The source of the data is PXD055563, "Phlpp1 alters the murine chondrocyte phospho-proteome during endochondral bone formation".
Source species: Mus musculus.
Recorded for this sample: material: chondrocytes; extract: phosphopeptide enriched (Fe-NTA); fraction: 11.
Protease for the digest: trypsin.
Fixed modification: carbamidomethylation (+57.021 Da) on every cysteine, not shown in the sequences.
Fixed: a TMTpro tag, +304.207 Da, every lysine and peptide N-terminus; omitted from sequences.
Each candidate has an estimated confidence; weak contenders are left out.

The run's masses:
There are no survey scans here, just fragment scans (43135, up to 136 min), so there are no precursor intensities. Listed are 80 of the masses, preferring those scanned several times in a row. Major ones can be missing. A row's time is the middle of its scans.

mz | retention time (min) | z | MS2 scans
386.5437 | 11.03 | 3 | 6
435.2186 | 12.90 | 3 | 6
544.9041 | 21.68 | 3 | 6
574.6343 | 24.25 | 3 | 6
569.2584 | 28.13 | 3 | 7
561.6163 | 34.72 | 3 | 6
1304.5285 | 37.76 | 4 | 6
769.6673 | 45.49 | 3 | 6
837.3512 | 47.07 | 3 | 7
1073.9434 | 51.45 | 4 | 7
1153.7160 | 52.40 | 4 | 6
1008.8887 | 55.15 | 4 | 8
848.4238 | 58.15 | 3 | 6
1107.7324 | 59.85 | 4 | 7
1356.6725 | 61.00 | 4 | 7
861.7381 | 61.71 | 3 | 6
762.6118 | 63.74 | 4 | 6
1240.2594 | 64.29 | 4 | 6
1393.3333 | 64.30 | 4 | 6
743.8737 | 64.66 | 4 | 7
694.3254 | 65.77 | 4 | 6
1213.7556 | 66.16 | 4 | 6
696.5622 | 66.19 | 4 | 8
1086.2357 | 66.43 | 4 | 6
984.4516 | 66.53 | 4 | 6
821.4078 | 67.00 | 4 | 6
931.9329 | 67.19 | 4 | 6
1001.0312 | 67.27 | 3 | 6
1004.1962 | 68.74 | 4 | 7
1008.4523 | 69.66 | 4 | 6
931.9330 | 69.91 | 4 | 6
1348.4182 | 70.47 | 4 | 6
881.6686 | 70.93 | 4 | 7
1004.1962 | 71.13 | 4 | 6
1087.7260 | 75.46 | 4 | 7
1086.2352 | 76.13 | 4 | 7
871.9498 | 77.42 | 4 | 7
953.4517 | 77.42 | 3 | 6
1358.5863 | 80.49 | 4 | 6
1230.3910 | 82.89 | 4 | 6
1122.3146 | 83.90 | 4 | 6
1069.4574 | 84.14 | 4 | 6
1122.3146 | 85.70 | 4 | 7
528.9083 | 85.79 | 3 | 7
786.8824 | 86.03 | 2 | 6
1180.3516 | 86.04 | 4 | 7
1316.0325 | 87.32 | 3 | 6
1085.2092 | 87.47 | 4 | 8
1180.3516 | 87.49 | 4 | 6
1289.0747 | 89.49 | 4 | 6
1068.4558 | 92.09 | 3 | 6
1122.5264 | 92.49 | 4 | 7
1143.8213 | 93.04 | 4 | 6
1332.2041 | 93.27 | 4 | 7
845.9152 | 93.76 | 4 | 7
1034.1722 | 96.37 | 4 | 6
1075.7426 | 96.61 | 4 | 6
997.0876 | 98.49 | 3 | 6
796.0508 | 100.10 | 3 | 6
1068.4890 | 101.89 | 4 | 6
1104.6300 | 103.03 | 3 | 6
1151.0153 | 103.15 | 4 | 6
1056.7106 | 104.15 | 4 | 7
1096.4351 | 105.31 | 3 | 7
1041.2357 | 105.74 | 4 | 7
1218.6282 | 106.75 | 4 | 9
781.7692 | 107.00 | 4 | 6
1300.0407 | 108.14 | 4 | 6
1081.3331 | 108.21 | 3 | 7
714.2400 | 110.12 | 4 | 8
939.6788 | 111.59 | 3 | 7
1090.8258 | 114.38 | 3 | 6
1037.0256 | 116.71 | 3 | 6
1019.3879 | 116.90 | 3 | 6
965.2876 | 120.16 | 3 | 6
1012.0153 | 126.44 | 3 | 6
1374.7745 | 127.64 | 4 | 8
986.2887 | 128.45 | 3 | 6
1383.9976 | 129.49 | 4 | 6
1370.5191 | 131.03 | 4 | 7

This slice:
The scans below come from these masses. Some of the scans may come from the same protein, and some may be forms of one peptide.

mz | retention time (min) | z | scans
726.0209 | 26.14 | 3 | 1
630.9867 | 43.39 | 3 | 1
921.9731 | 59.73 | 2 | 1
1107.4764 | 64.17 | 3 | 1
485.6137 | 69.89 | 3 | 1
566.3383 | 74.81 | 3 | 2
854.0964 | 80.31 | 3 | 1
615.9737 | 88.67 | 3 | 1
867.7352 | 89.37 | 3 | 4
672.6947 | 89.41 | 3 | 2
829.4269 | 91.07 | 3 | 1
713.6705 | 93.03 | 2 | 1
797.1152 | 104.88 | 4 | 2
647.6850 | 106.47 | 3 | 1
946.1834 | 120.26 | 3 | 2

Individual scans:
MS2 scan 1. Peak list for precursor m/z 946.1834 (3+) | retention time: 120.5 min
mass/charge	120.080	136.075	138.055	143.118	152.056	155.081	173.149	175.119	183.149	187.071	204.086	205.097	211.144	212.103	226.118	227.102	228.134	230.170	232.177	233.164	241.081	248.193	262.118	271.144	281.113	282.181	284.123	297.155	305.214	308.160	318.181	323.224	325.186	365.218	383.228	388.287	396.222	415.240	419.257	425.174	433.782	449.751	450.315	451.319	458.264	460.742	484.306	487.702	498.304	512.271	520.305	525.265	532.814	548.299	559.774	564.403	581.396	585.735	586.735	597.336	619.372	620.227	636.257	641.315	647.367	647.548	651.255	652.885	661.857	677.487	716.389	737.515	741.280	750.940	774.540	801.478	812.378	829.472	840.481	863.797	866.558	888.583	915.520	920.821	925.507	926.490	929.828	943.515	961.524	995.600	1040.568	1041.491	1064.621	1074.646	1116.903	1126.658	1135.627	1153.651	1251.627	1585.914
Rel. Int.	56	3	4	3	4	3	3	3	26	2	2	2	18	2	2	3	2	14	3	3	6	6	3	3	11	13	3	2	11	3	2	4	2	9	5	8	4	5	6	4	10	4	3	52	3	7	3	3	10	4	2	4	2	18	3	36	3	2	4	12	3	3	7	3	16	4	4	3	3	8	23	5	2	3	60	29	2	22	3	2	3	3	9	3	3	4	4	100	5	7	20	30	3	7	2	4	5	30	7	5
Labelled peaks: 451.319: y1, 564.403: y2, 677.487: y3, 774.540: y4, 888.583: y5, 1074.646: y7, 1585.914: y12, 419.257: b1, 548.299: b2, 647.367: b3, 1041.491: b6, 1251.627: b8, 716.389: b4-H3PO4, 829.472: b5-H3PO4, 943.515: b6-H3PO4, 1040.568: b7-H3PO4, 1153.651: b8-H3PO4, 520.305: a2, 619.372: a3, 183.149: internal PL-CO, 187.071: internal EG, 211.144: internal PL, 212.103: internal NP, 228.134: internal LN, 282.181: internal PLA, 325.186: internal LNP, 383.228: internal PLAT, 512.271: internal PLATE, 641.315: internal PLATEE, 305.214: tag ion
Proposed peptide: NEVS[Phospho]LNPLPLATEEGNPLLK, probability 99%

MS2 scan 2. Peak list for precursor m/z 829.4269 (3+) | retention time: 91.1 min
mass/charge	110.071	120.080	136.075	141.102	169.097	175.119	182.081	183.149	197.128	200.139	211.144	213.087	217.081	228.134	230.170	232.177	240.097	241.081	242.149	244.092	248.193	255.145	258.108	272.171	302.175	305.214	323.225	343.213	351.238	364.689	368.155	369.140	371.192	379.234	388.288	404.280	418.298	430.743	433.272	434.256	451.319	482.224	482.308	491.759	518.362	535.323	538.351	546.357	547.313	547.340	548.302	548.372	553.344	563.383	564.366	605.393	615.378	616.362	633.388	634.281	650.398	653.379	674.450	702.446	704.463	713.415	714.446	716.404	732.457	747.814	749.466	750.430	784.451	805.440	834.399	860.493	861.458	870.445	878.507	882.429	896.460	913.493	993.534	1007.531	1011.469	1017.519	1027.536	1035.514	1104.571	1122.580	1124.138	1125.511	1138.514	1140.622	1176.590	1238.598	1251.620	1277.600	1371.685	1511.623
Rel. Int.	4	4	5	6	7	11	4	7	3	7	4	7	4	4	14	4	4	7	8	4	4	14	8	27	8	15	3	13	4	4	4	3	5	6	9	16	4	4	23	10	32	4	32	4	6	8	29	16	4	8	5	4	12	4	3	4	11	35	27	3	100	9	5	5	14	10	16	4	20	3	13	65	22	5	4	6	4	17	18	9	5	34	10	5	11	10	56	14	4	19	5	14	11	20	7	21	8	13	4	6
Labelled peaks: 451.319: y1, 538.351: y2, 653.379: y3, 750.430: y4, 1007.531: y6, 434.256: b1, 547.340: b2, 882.429: b5, 1011.469: b6, 1125.511: b7, 1238.598: b8, 861.458: y5-NH3, 430.743: y5-H2O(2+), 616.362: b3-H3PO4, 713.415: b4-H3PO4, 784.451: b5-H3PO4, 913.493: b6-H3PO4, 1027.536: b7-H3PO4, 1140.622: b8-H3PO4, 371.192: internal LQE, 305.214: tag ion
Proposed peptide: EIS[Phospho]PAENILQEQPDSK, probability 99%

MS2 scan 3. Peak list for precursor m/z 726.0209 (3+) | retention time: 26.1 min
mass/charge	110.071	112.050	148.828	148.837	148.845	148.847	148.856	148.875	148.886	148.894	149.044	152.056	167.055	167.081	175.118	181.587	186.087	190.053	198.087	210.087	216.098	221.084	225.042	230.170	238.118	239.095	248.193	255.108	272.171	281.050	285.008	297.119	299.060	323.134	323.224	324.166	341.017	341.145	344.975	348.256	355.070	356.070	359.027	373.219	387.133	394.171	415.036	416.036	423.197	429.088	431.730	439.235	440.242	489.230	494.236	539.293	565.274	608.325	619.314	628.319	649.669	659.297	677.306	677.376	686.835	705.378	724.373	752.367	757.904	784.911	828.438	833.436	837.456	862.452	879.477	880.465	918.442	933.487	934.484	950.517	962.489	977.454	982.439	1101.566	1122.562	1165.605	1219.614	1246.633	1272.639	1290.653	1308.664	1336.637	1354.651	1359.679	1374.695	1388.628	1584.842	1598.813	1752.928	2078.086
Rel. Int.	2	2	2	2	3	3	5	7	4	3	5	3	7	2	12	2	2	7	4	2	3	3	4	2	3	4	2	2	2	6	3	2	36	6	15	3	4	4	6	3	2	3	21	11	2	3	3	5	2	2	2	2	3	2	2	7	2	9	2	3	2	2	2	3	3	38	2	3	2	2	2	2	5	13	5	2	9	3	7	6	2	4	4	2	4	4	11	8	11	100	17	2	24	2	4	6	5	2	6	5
Labelled peaks: 175.118: y1, 608.325: y5, 705.378: y6, 833.436: y7, 934.484: y8, 1122.562: y10, 348.256: a1, 110.071: imm. H
Proposed peptide: AGGAS[Phospho]PAASSTTQPPAQHR, probability 65%; or AGGASPAAS[Phospho]STTQPPAQHR, probability 25%
Too few site-determining ions to place the modification firmly.

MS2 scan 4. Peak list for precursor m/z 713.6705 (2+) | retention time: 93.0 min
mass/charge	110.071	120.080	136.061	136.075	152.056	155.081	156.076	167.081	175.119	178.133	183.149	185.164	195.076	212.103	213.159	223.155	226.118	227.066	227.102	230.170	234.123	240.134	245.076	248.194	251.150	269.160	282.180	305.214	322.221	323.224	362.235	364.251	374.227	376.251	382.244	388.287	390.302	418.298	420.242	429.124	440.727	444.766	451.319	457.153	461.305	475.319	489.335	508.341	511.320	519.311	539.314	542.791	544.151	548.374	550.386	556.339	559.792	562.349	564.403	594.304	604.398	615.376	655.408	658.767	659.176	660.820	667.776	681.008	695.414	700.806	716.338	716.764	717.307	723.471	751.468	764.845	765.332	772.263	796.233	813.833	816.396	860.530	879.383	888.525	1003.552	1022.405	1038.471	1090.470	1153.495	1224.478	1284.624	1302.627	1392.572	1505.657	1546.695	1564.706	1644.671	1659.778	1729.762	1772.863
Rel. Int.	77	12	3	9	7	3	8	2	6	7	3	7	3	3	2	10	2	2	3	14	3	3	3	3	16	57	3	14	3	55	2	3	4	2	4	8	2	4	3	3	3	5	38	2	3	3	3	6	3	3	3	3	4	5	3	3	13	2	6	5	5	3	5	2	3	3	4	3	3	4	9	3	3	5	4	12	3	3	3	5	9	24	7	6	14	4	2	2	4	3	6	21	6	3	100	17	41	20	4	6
Labelled peaks: -
Proposed peptide: not identified

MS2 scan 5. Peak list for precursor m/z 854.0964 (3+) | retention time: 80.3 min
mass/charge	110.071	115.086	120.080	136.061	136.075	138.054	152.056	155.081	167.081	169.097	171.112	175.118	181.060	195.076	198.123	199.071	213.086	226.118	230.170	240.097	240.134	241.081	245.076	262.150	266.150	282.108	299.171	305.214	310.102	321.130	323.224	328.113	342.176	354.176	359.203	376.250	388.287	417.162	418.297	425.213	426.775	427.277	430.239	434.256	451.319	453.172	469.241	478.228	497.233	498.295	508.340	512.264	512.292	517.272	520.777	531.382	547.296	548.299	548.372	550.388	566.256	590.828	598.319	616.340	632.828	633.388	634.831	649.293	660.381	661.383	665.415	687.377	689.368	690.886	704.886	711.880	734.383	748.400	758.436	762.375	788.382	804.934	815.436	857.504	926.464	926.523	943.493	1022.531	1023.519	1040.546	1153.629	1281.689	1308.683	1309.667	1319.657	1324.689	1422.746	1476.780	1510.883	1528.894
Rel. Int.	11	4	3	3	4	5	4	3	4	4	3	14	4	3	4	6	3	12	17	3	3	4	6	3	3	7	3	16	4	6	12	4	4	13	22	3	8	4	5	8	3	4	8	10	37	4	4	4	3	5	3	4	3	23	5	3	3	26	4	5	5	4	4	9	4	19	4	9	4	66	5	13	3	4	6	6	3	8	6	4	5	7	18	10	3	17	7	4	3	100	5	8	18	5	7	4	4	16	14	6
Labelled peaks: 175.118: y1, 262.150: y2, 359.203: y3, 430.239: y4, 517.272: y5, 616.340: y6, 687.377: y7, 815.436: y8, 943.493: y9, 1040.546: y10, 520.777: y10(2+), 1153.629: y11, 1324.689: y13, 434.256: b1, 548.299: b2, 661.383: b3, 758.436: b4, 857.504: b5, 342.176: y3-NH3, 926.464: y9-NH3, 1022.531: y10-H2O, 1023.519: y10-NH3, 512.264: y10-NH3(2+), 926.523: b6-H3PO4, 1309.667: b10-H3PO4, 1422.746: b11-H3PO4, 633.388: a3, 169.097: internal AP, 171.112: internal AV, 198.123: internal PQ-CO, 213.086: internal PD, 226.118: internal PQ, 299.171: internal QAV, 354.176: internal PQQ, 425.213: internal PQQA, 497.233: internal PDGNL, 305.214: tag ion
Proposed peptide: ENLPVS[Phospho]PDGNLPQQAVSAPSR, probability 99%

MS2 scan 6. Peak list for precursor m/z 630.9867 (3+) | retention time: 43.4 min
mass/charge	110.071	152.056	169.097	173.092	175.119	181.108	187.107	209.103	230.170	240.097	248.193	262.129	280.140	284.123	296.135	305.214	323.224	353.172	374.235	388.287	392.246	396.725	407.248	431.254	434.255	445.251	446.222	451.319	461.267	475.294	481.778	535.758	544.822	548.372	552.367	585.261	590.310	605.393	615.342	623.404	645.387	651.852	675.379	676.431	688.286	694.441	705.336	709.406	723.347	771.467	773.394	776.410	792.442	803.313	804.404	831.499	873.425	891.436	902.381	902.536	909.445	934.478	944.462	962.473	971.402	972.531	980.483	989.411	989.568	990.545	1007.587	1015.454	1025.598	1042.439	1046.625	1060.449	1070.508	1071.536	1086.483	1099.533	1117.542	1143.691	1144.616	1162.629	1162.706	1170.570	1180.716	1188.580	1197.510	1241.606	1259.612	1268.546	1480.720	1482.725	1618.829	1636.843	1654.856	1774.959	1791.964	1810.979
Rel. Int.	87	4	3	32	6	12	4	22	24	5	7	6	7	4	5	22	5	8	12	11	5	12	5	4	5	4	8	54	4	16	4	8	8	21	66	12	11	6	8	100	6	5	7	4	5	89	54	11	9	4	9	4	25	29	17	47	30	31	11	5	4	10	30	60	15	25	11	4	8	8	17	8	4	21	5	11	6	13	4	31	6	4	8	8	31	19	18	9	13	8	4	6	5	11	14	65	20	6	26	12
Labelled peaks: 451.319: y1, 552.367: y2, 623.404: y3, 694.441: y4, 831.499: y5, 902.536: y6, 989.568: y7, 544.822: y8(2+), 392.246: b1, 688.286: b3, 803.313: b4, 902.381: b5, 989.411: b6, 1060.449: b7, 1197.510: b8, 1268.546: b9, 605.393: y3-H2O, 676.431: y4-H2O, 407.248: y5-H2O(2+), 461.267: b2-H3PO4, 590.310: b3-H3PO4, 705.336: b4-H3PO4, 804.404: b5-H3PO4, 891.436: b6-H3PO4, 971.402: b6-H2O, 962.473: b7-H3PO4, 1042.439: b7-H2O, 1099.533: b8-H3PO4, 1170.570: b9-H3PO4, 1241.606: b10-H3PO4, 169.097: internal VS-H2O, 173.092: internal AT, 181.108: internal AH-CO, 187.107: internal VS, 209.103: internal AH, 280.140: internal AHA, 296.135: internal SAH, 110.071: imm. H, 305.214: tag ion
Proposed peptide: SS[Phospho]EDVSAHAATK, probability 60%; or S[Phospho]SEDVSAHAATK, probability 35%
Too few site-determining ions to place the modification firmly.

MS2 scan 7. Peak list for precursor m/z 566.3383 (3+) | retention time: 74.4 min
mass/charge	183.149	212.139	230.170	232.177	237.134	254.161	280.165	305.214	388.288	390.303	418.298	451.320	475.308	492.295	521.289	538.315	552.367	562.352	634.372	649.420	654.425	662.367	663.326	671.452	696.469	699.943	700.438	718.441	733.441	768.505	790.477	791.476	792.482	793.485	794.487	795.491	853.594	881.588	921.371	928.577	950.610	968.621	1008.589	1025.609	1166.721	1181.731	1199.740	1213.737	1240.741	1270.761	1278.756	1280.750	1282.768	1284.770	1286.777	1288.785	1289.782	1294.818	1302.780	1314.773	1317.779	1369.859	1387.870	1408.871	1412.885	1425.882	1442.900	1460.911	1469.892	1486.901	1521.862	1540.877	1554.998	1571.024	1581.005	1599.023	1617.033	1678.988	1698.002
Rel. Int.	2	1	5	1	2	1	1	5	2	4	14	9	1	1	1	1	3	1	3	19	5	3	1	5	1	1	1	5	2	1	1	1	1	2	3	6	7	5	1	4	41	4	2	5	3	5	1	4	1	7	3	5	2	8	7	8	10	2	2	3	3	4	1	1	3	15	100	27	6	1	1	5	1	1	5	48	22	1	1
Labelled peaks: 451.320: y1, 552.367: y2, 649.420: y3, 418.298: b1, 671.452: b3, 768.505: b4, 881.588: b5, 718.441: y4-H3PO4, 928.577: y6-H3PO4, 1181.731: y8-H3PO4, 654.425: b3-NH3, 950.610: b6-H3PO4, 390.303: a1, 853.594: a5, 305.214: tag ion
Proposed peptide: IPRPLS[Phospho]PTK, probability 90%; or LPRPLS[Phospho]PTK, probability 10%
Leucine and isoleucine cannot be told apart here.

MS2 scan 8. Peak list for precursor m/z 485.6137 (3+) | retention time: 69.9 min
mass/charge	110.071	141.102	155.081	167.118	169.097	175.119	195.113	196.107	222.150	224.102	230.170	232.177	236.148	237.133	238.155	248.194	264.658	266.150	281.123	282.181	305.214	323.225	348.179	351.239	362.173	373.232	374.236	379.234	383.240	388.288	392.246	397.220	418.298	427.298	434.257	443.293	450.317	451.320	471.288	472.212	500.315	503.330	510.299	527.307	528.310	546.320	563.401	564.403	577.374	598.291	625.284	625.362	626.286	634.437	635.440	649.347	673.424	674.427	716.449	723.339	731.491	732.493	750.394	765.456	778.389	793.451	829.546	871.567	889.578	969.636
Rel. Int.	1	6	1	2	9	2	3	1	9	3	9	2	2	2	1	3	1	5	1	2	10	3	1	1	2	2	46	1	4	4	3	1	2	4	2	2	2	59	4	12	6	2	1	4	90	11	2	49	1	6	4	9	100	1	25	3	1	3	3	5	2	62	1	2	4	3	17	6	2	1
Labelled peaks: 451.320: y1, 564.403: y2, 635.440: y3, 732.493: y4, 829.546: y5, 472.212: b1, 626.286: b3, 723.339: b4, 471.288: b2-H3PO4, 528.310: b3-H3PO4, 625.362: b4-H3PO4, 793.451: b6-H3PO4, 598.291: a3, 141.102: internal PA-CO, 155.081: internal PG, 167.118: internal PP-CO, 169.097: internal PA, 195.113: internal PP, 266.150: internal PPA, 282.181: internal PAL, 379.234: internal PPAL, 305.214: tag ion
Proposed peptide: S[Phospho]PGPPALK, probability 99%

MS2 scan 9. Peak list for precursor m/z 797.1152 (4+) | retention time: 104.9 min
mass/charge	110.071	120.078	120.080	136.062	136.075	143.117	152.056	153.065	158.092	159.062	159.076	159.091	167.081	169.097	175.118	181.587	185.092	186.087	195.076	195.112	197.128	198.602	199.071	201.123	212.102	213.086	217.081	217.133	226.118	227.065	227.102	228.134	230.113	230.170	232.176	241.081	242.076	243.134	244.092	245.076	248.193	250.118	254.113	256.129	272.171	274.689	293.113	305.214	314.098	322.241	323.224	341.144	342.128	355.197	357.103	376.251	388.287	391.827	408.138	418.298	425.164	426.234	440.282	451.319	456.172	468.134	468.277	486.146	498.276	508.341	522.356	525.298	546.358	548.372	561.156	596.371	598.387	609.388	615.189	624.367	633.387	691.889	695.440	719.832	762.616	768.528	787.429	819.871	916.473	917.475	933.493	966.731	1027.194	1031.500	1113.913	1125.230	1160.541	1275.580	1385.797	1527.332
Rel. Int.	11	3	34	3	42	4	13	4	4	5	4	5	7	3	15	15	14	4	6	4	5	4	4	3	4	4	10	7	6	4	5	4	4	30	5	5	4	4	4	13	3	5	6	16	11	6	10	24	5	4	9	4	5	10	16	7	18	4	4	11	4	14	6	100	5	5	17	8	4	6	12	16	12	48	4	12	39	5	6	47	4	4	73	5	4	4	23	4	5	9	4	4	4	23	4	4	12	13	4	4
Labelled peaks: 451.319: y1, 598.387: y2, 695.440: y3, 468.277: b1, 525.298: b2, 624.367: b3, 787.429: b4, 916.473: b5, 1031.500: b6, 1160.541: b7, 440.282: a1, 596.371: a3, 217.081: internal ED-CO, 227.065: internal ED-H2O, 243.134: internal EI, 244.092: internal EN, 245.076: internal ED, 293.113: internal YE, 408.138: internal YED, 120.080: imm. F, 136.075: imm. Y, 305.214: tag ion
Proposed peptide: YGVYEDENYEVGS[Phospho]DDEEIPFK, probability 65%; or YGVYEDENY[Phospho]EVGSDDEEIPFK, probability 35%
Too few site-determining ions to place the modification firmly.

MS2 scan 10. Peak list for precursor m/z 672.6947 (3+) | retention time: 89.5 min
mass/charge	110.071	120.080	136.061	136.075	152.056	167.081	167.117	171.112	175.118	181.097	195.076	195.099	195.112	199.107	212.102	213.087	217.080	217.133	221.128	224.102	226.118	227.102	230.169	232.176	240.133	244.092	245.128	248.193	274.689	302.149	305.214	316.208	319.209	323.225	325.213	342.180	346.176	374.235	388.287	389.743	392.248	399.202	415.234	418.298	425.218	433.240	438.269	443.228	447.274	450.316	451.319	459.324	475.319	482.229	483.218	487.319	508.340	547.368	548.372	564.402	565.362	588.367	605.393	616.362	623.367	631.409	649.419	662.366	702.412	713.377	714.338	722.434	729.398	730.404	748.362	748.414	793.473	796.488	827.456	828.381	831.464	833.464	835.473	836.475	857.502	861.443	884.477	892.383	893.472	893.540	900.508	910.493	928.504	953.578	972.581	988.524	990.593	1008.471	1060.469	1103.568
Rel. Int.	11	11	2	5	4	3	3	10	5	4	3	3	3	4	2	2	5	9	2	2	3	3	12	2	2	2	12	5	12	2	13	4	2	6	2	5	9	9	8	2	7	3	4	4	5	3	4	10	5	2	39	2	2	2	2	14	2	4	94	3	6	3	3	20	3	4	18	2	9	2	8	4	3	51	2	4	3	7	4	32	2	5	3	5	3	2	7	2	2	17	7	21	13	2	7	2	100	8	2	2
Labelled peaks: 451.319: y1, 548.372: y2, 274.689: y2(2+), 649.419: y3, 325.213: y3(2+), 796.488: y4, 893.540: y5, 447.274: y5(2+), 990.593: y6, 714.338: b3, 828.381: b4, 631.409: y3-H2O, 316.208: y3-H2O(2+), 389.743: y4-H2O(2+), 438.269: y5-H2O(2+), 972.581: y6-H2O, 487.319: b2-H3PO4, 616.362: b3-H3PO4, 730.404: b4-H3PO4, 827.456: b5-H3PO4, 928.504: b6-H3PO4, 1008.471: b6-H2O, 167.117: internal PP-CO, 171.112: internal PT-CO, 181.097: internal PT-H2O, 195.112: internal PP, 199.107: internal PT, 212.102: internal NP, 217.133: internal PF-CO, 244.092: internal EN, 245.128: internal PF, 342.180: internal PPF, 346.176: internal PFT, 443.228: internal TPPF, 120.080: imm. F, 305.214: tag ion
Proposed peptide: S[Phospho]LENPTPPFTPK, probability 99%

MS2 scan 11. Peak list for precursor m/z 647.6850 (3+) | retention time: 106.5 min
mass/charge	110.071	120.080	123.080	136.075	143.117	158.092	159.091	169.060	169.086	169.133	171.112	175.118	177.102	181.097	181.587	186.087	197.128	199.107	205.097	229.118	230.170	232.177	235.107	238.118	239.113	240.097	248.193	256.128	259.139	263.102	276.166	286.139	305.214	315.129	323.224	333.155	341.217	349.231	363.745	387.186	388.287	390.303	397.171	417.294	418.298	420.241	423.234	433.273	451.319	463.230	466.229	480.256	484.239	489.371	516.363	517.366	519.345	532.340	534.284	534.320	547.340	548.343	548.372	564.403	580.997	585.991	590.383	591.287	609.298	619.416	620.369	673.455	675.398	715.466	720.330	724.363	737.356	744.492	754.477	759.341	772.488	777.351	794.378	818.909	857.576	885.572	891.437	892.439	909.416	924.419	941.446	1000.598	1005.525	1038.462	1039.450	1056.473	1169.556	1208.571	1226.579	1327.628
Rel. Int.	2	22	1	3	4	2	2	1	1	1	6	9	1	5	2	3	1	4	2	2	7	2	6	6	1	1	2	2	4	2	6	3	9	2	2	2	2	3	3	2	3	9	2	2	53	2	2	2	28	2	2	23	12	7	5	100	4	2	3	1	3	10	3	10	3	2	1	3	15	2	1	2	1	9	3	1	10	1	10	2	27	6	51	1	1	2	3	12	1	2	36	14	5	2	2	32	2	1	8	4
Labelled peaks: 175.118: y1, 276.166: y2, 423.234: y3, 480.256: y4, 609.298: y5, 737.356: y6, 794.378: y7, 941.446: y8, 1056.473: y9, 1169.556: y10, 1226.579: y11, 1327.628: y12, 418.298: b1, 517.366: b2, 715.466: b4, 772.488: b5, 885.572: b6, 1000.598: b7, 158.092: y1-NH3, 259.139: y2-NH3, 463.230: y4-NH3, 591.287: y5-H2O, 720.330: y6-NH3, 777.351: y7-NH3, 924.419: y8-NH3, 1038.462: y9-H2O, 1039.450: y9-NH3, 1208.571: y11-H2O, 754.477: b5-H2O, 390.303: a1, 489.371: a2, 744.492: a5, 857.576: a6, 143.117: internal GL-CO, 169.133: internal VP-CO, 171.112: internal GL, 177.102: internal FG-CO, 181.097: internal PT-H2O, 186.087: internal GQ, 197.128: internal VP, 199.107: internal PT, 205.097: internal FG, 229.118: internal LD, 235.107: internal DF-CO, 238.118: internal PTG-H2O, 256.128: internal PTG, 263.102: internal DF, 286.139: internal GLD, 315.129: internal GQE, 333.155: internal FGQ, 387.186: internal TGLD, 484.239: internal PTGLD, 120.080: imm. F, 305.214: tag ion
Proposed peptide: LVPTGLDFGQEGFTR, probability 99%

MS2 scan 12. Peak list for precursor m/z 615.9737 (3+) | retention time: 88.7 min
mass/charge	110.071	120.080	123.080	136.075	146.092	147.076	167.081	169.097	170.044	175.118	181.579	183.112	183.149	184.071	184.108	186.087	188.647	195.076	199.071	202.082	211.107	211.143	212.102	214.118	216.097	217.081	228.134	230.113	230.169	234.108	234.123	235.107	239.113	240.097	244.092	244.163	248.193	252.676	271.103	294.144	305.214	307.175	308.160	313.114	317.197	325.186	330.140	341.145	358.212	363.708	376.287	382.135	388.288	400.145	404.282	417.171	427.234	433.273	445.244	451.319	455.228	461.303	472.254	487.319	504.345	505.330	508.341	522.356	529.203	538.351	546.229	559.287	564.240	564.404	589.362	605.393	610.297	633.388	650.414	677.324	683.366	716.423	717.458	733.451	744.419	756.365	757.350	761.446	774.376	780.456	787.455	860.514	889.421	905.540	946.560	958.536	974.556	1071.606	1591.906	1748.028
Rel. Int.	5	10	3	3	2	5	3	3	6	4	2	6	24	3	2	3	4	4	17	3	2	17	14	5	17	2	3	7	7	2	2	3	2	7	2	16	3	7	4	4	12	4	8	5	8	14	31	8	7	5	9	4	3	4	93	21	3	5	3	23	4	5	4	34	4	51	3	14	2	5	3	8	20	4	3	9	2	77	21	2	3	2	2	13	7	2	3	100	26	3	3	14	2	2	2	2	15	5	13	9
Labelled peaks: 147.076: y1, 404.282: b1, 505.330: b2, 633.388: b3, 761.446: b4, 860.514: b5, 974.556: b6, 1071.606: b7, 216.097: y2-H3PO4, 330.140: y3-H3PO4, 417.171: y4-H3PO4, 564.240: y5-H3PO4, 677.324: y6-H3PO4, 774.376: y7-H3PO4, 487.319: b2-H2O, 744.419: b4-NH3, 376.287: a1, 605.393: a3, 733.451: a4, 946.560: a6, 610.297: parent-NH3(3+), 183.149: internal PI-CO, 184.071: internal SN-H2O, 184.108: internal NP-CO, 202.082: internal SN, 211.143: internal PI, 212.102: internal NP, 214.118: internal VN, 228.134: internal QV, 230.113: internal TQ, 235.107: internal FS, 325.186: internal NPI, 358.212: internal PIF, 445.244: internal PIFS, 472.254: internal NPIF, 559.287: internal PIFSN, 120.080: imm. F, 305.214: tag ion
Proposed peptide: VTQQVNPIFSNS[Phospho]Q, probability 50%; or VTQQVNPIFS[Phospho]NSQ, probability 45%
Too few site-determining ions to place the modification firmly.

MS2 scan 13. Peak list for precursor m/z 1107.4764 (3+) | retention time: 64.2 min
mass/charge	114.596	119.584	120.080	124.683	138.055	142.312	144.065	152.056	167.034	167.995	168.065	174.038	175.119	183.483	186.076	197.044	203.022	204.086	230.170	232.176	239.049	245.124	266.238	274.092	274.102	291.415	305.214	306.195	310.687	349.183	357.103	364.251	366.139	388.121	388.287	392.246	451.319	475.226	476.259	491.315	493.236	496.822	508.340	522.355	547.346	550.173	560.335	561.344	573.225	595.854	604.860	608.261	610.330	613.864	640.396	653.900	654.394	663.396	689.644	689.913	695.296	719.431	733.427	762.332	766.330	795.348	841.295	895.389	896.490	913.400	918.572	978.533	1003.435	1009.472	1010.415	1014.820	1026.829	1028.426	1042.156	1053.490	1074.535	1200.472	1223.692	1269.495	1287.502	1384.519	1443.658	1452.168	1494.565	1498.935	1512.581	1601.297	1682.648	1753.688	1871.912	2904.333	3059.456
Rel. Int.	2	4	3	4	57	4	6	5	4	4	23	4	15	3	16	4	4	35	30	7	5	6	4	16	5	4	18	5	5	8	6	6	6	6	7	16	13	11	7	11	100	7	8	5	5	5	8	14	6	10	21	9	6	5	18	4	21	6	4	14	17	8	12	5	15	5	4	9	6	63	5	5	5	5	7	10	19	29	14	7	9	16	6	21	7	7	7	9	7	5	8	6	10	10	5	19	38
Labelled peaks: 175.119: y1, 349.183: y3, 493.236: y5, 608.261: y6, 695.296: y7, 766.330: y8, 913.400: y9, 1028.426: y10, 1200.472: y12, 392.246: b1, 491.315: b2, 610.330: b5(2+), 245.124: y2-NH3, 475.226: y5-H2O, 895.389: y9-H2O, 1010.415: y10-H2O, 1269.495: y13-H3PO4, 1384.519: y14-H3PO4, 1512.581: y16-H3PO4, 560.335: b3-H3PO4, 496.822: b4-H3PO4(2+), 561.344: b5-H3PO4(2+), 604.860: b6-H3PO4(2+), 654.394: b7-H3PO4(2+), 689.913: b8-H3PO4(2+), 733.427: b9-H3PO4(2+), 364.251: a1, 274.102: internal ASD, 120.080: imm. F, 305.214: tag ion
Proposed peptide: SVS[Phospho]KESVASM[Oxidation]GADS[Phospho]GDDFASDGSSSR, probability 99%

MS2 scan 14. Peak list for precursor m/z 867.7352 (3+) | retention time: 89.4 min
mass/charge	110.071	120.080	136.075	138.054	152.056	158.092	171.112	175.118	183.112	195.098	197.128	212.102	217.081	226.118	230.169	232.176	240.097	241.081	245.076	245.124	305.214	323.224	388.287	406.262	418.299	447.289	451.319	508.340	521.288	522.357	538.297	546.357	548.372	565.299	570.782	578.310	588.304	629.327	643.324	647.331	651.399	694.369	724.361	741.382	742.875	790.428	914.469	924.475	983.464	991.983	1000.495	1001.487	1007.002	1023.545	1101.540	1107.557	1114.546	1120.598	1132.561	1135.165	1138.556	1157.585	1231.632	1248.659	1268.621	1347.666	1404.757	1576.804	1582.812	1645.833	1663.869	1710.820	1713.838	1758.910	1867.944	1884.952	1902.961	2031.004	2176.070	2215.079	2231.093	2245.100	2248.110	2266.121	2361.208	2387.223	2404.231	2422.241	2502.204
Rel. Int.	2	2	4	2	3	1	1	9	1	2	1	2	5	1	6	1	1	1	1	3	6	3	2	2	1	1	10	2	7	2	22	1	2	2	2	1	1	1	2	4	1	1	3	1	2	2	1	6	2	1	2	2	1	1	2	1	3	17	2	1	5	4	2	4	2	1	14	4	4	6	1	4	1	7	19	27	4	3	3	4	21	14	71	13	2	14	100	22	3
Labelled peaks: 175.118: y1, 538.297: y4, 724.361: y6, 924.475: y8, 1023.545: y9, 1120.598: y10, 1248.659: y11, 1404.757: y12, 1576.804: y14, 406.262: b1, 521.288: b2, 578.310: b3, 158.092: y1-NH3, 245.124: y2-NH3, 1231.632: y11-NH3, 694.369: y12-NH3(2+), 1645.833: y15-H3PO4, 1758.910: y16-H3PO4, 647.331: b4-H3PO4, 983.464: b16-H3PO4(2+), 136.075: imm. Y, 305.214: tag ion
Proposed peptide: TDGS[Phospho]IS[Phospho]GDRQPVTVADYISR, probability 99%

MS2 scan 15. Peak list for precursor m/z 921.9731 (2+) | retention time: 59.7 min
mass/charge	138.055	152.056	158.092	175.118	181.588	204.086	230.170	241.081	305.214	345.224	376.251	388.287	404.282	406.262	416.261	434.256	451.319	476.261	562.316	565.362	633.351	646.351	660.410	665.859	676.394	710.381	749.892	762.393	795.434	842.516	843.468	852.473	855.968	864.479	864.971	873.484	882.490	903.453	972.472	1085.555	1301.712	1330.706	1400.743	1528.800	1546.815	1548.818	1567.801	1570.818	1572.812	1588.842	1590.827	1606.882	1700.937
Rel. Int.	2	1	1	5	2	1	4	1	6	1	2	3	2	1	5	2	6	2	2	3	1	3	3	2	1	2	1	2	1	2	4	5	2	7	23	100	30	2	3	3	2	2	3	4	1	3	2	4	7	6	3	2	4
Labelled peaks: 175.118: y1, 345.224: y3, 416.261: y4, 646.351: y6, 903.453: y8, 376.251: b1, 660.410: b3, 158.092: y1-NH3, 972.472: y9-H3PO4, 1085.555: y10-H3PO4, 842.516: b5-H3PO4, 1400.743: b10-H3PO4, 305.214: tag ion
Proposed peptide: AQRLS[Phospho]QETEALGR, probability 90%

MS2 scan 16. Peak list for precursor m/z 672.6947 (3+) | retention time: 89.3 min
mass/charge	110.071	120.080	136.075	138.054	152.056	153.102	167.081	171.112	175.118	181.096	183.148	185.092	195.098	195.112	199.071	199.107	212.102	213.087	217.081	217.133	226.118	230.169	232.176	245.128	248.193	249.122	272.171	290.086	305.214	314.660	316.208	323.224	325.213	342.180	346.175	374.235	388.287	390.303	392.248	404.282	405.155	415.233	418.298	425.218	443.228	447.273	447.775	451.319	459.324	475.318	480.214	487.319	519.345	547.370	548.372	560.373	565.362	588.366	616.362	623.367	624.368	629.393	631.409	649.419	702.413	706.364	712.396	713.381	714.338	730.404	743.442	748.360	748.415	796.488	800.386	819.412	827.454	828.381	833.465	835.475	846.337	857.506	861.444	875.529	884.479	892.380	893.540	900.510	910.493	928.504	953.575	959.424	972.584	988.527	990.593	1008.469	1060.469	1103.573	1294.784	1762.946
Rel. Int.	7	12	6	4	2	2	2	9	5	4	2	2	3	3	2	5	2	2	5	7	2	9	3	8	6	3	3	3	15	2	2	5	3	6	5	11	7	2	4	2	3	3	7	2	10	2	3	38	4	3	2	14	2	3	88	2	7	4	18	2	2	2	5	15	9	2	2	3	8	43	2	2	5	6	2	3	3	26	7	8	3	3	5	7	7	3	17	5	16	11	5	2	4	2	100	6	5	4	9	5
The same precursor as scan 10 and at about the same time. Shared peaks include that scan's y1, y2, y3, y3(2+), y4, y5, y5(2+) and y6.
Labelled peaks: 451.319: y1, 548.372: y2, 649.419: y3, 325.213: y3(2+), 796.488: y4, 893.540: y5, 447.273: y5(2+), 990.593: y6, 714.338: b3, 828.381: b4, 631.409: y3-H2O, 316.208: y3-H2O(2+), 875.529: y5-H2O, 972.584: y6-H2O, 487.319: b2-H3PO4, 616.362: b3-H3PO4, 730.404: b4-H3PO4, 827.454: b5-H3PO4, 928.504: b6-H3PO4, 1008.469: b6-H2O, 800.386: a4, 171.112: internal PT-CO, 181.096: internal PT-H2O, 195.112: internal PP, 199.107: internal PT, 212.102: internal NP, 217.133: internal PF-CO, 245.128: internal PF, 249.122: internal FT, 342.180: internal PPF, 346.175: internal PFT, 443.228: internal TPPF, 120.080: imm. F, 305.214: tag ion, 447.775: y5(2+)+i
Proposed peptide: S[Phospho]LENPTPPFTPK, probability 99%

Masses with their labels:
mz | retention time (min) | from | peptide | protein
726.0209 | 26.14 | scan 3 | AGGAS[Phospho]PAASSTTQPPAQHR (site uncertain) | Irf2bp1
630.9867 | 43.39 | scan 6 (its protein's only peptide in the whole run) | SS[Phospho]EDVSAHAATK (site uncertain) | Sh2b2 (rests on one peptide)
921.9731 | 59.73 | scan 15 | AQRLS[Phospho]QETEALGR | Nucb1
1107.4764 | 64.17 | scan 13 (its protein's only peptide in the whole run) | SVS[Phospho]KESVASM[Oxidation]GADS[Phospho]GDDFASDGSSSR | Golga1 (rests on one peptide)
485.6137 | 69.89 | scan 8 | S[Phospho]PGPPALK | Irf2bp1
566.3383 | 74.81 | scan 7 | IPRPLS[Phospho]PTK | Tp53bp2 (or a close relative)
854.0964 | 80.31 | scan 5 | ENLPVS[Phospho]PDGNLPQQAVSAPSR | Tp53bp2
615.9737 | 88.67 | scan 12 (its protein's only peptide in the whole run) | VTQQVNPIFSNS[Phospho]Q (site uncertain) | Gmpr2 (rests on one peptide)
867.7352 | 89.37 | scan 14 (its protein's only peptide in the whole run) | TDGS[Phospho]IS[Phospho]GDRQPVTVADYISR | Fxr2 (rests on one peptide)
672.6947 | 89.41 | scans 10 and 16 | S[Phospho]LENPTPPFTPK | Arhgef11
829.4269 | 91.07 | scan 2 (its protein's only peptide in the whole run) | EIS[Phospho]PAENILQEQPDSK | Bub1b (rests on one peptide)
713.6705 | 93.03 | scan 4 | not assigned | -
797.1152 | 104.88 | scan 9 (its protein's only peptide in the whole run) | YGVYEDENYEVGS[Phospho]DDEEIPFK (site uncertain) | Rnf113a1 (rests on one peptide)
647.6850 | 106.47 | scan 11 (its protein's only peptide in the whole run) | LVPTGLDFGQEGFTR | Nop2 (rests on one peptide)
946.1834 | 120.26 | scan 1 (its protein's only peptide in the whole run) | NEVS[Phospho]LNPLPLATEEGNPLLK | Slc1a5 (rests on one peptide)

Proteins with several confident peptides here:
- Scans 3 and 8: 2 peptides of Interferon regulatory factor 2-binding protein 1 (Irf2bp1, Q8R3Y8). These scans cover residues 66-73 and 449-467 of its 584 residues.
- Scans 5 and 7: 2 peptides of Apoptosis-stimulating of p53 protein 2 (Tp53bp2, Q8CG79). These scans cover residues 323-343 and 692-700 of its 1128 residues. 1 of the peptides could also come from a close relative.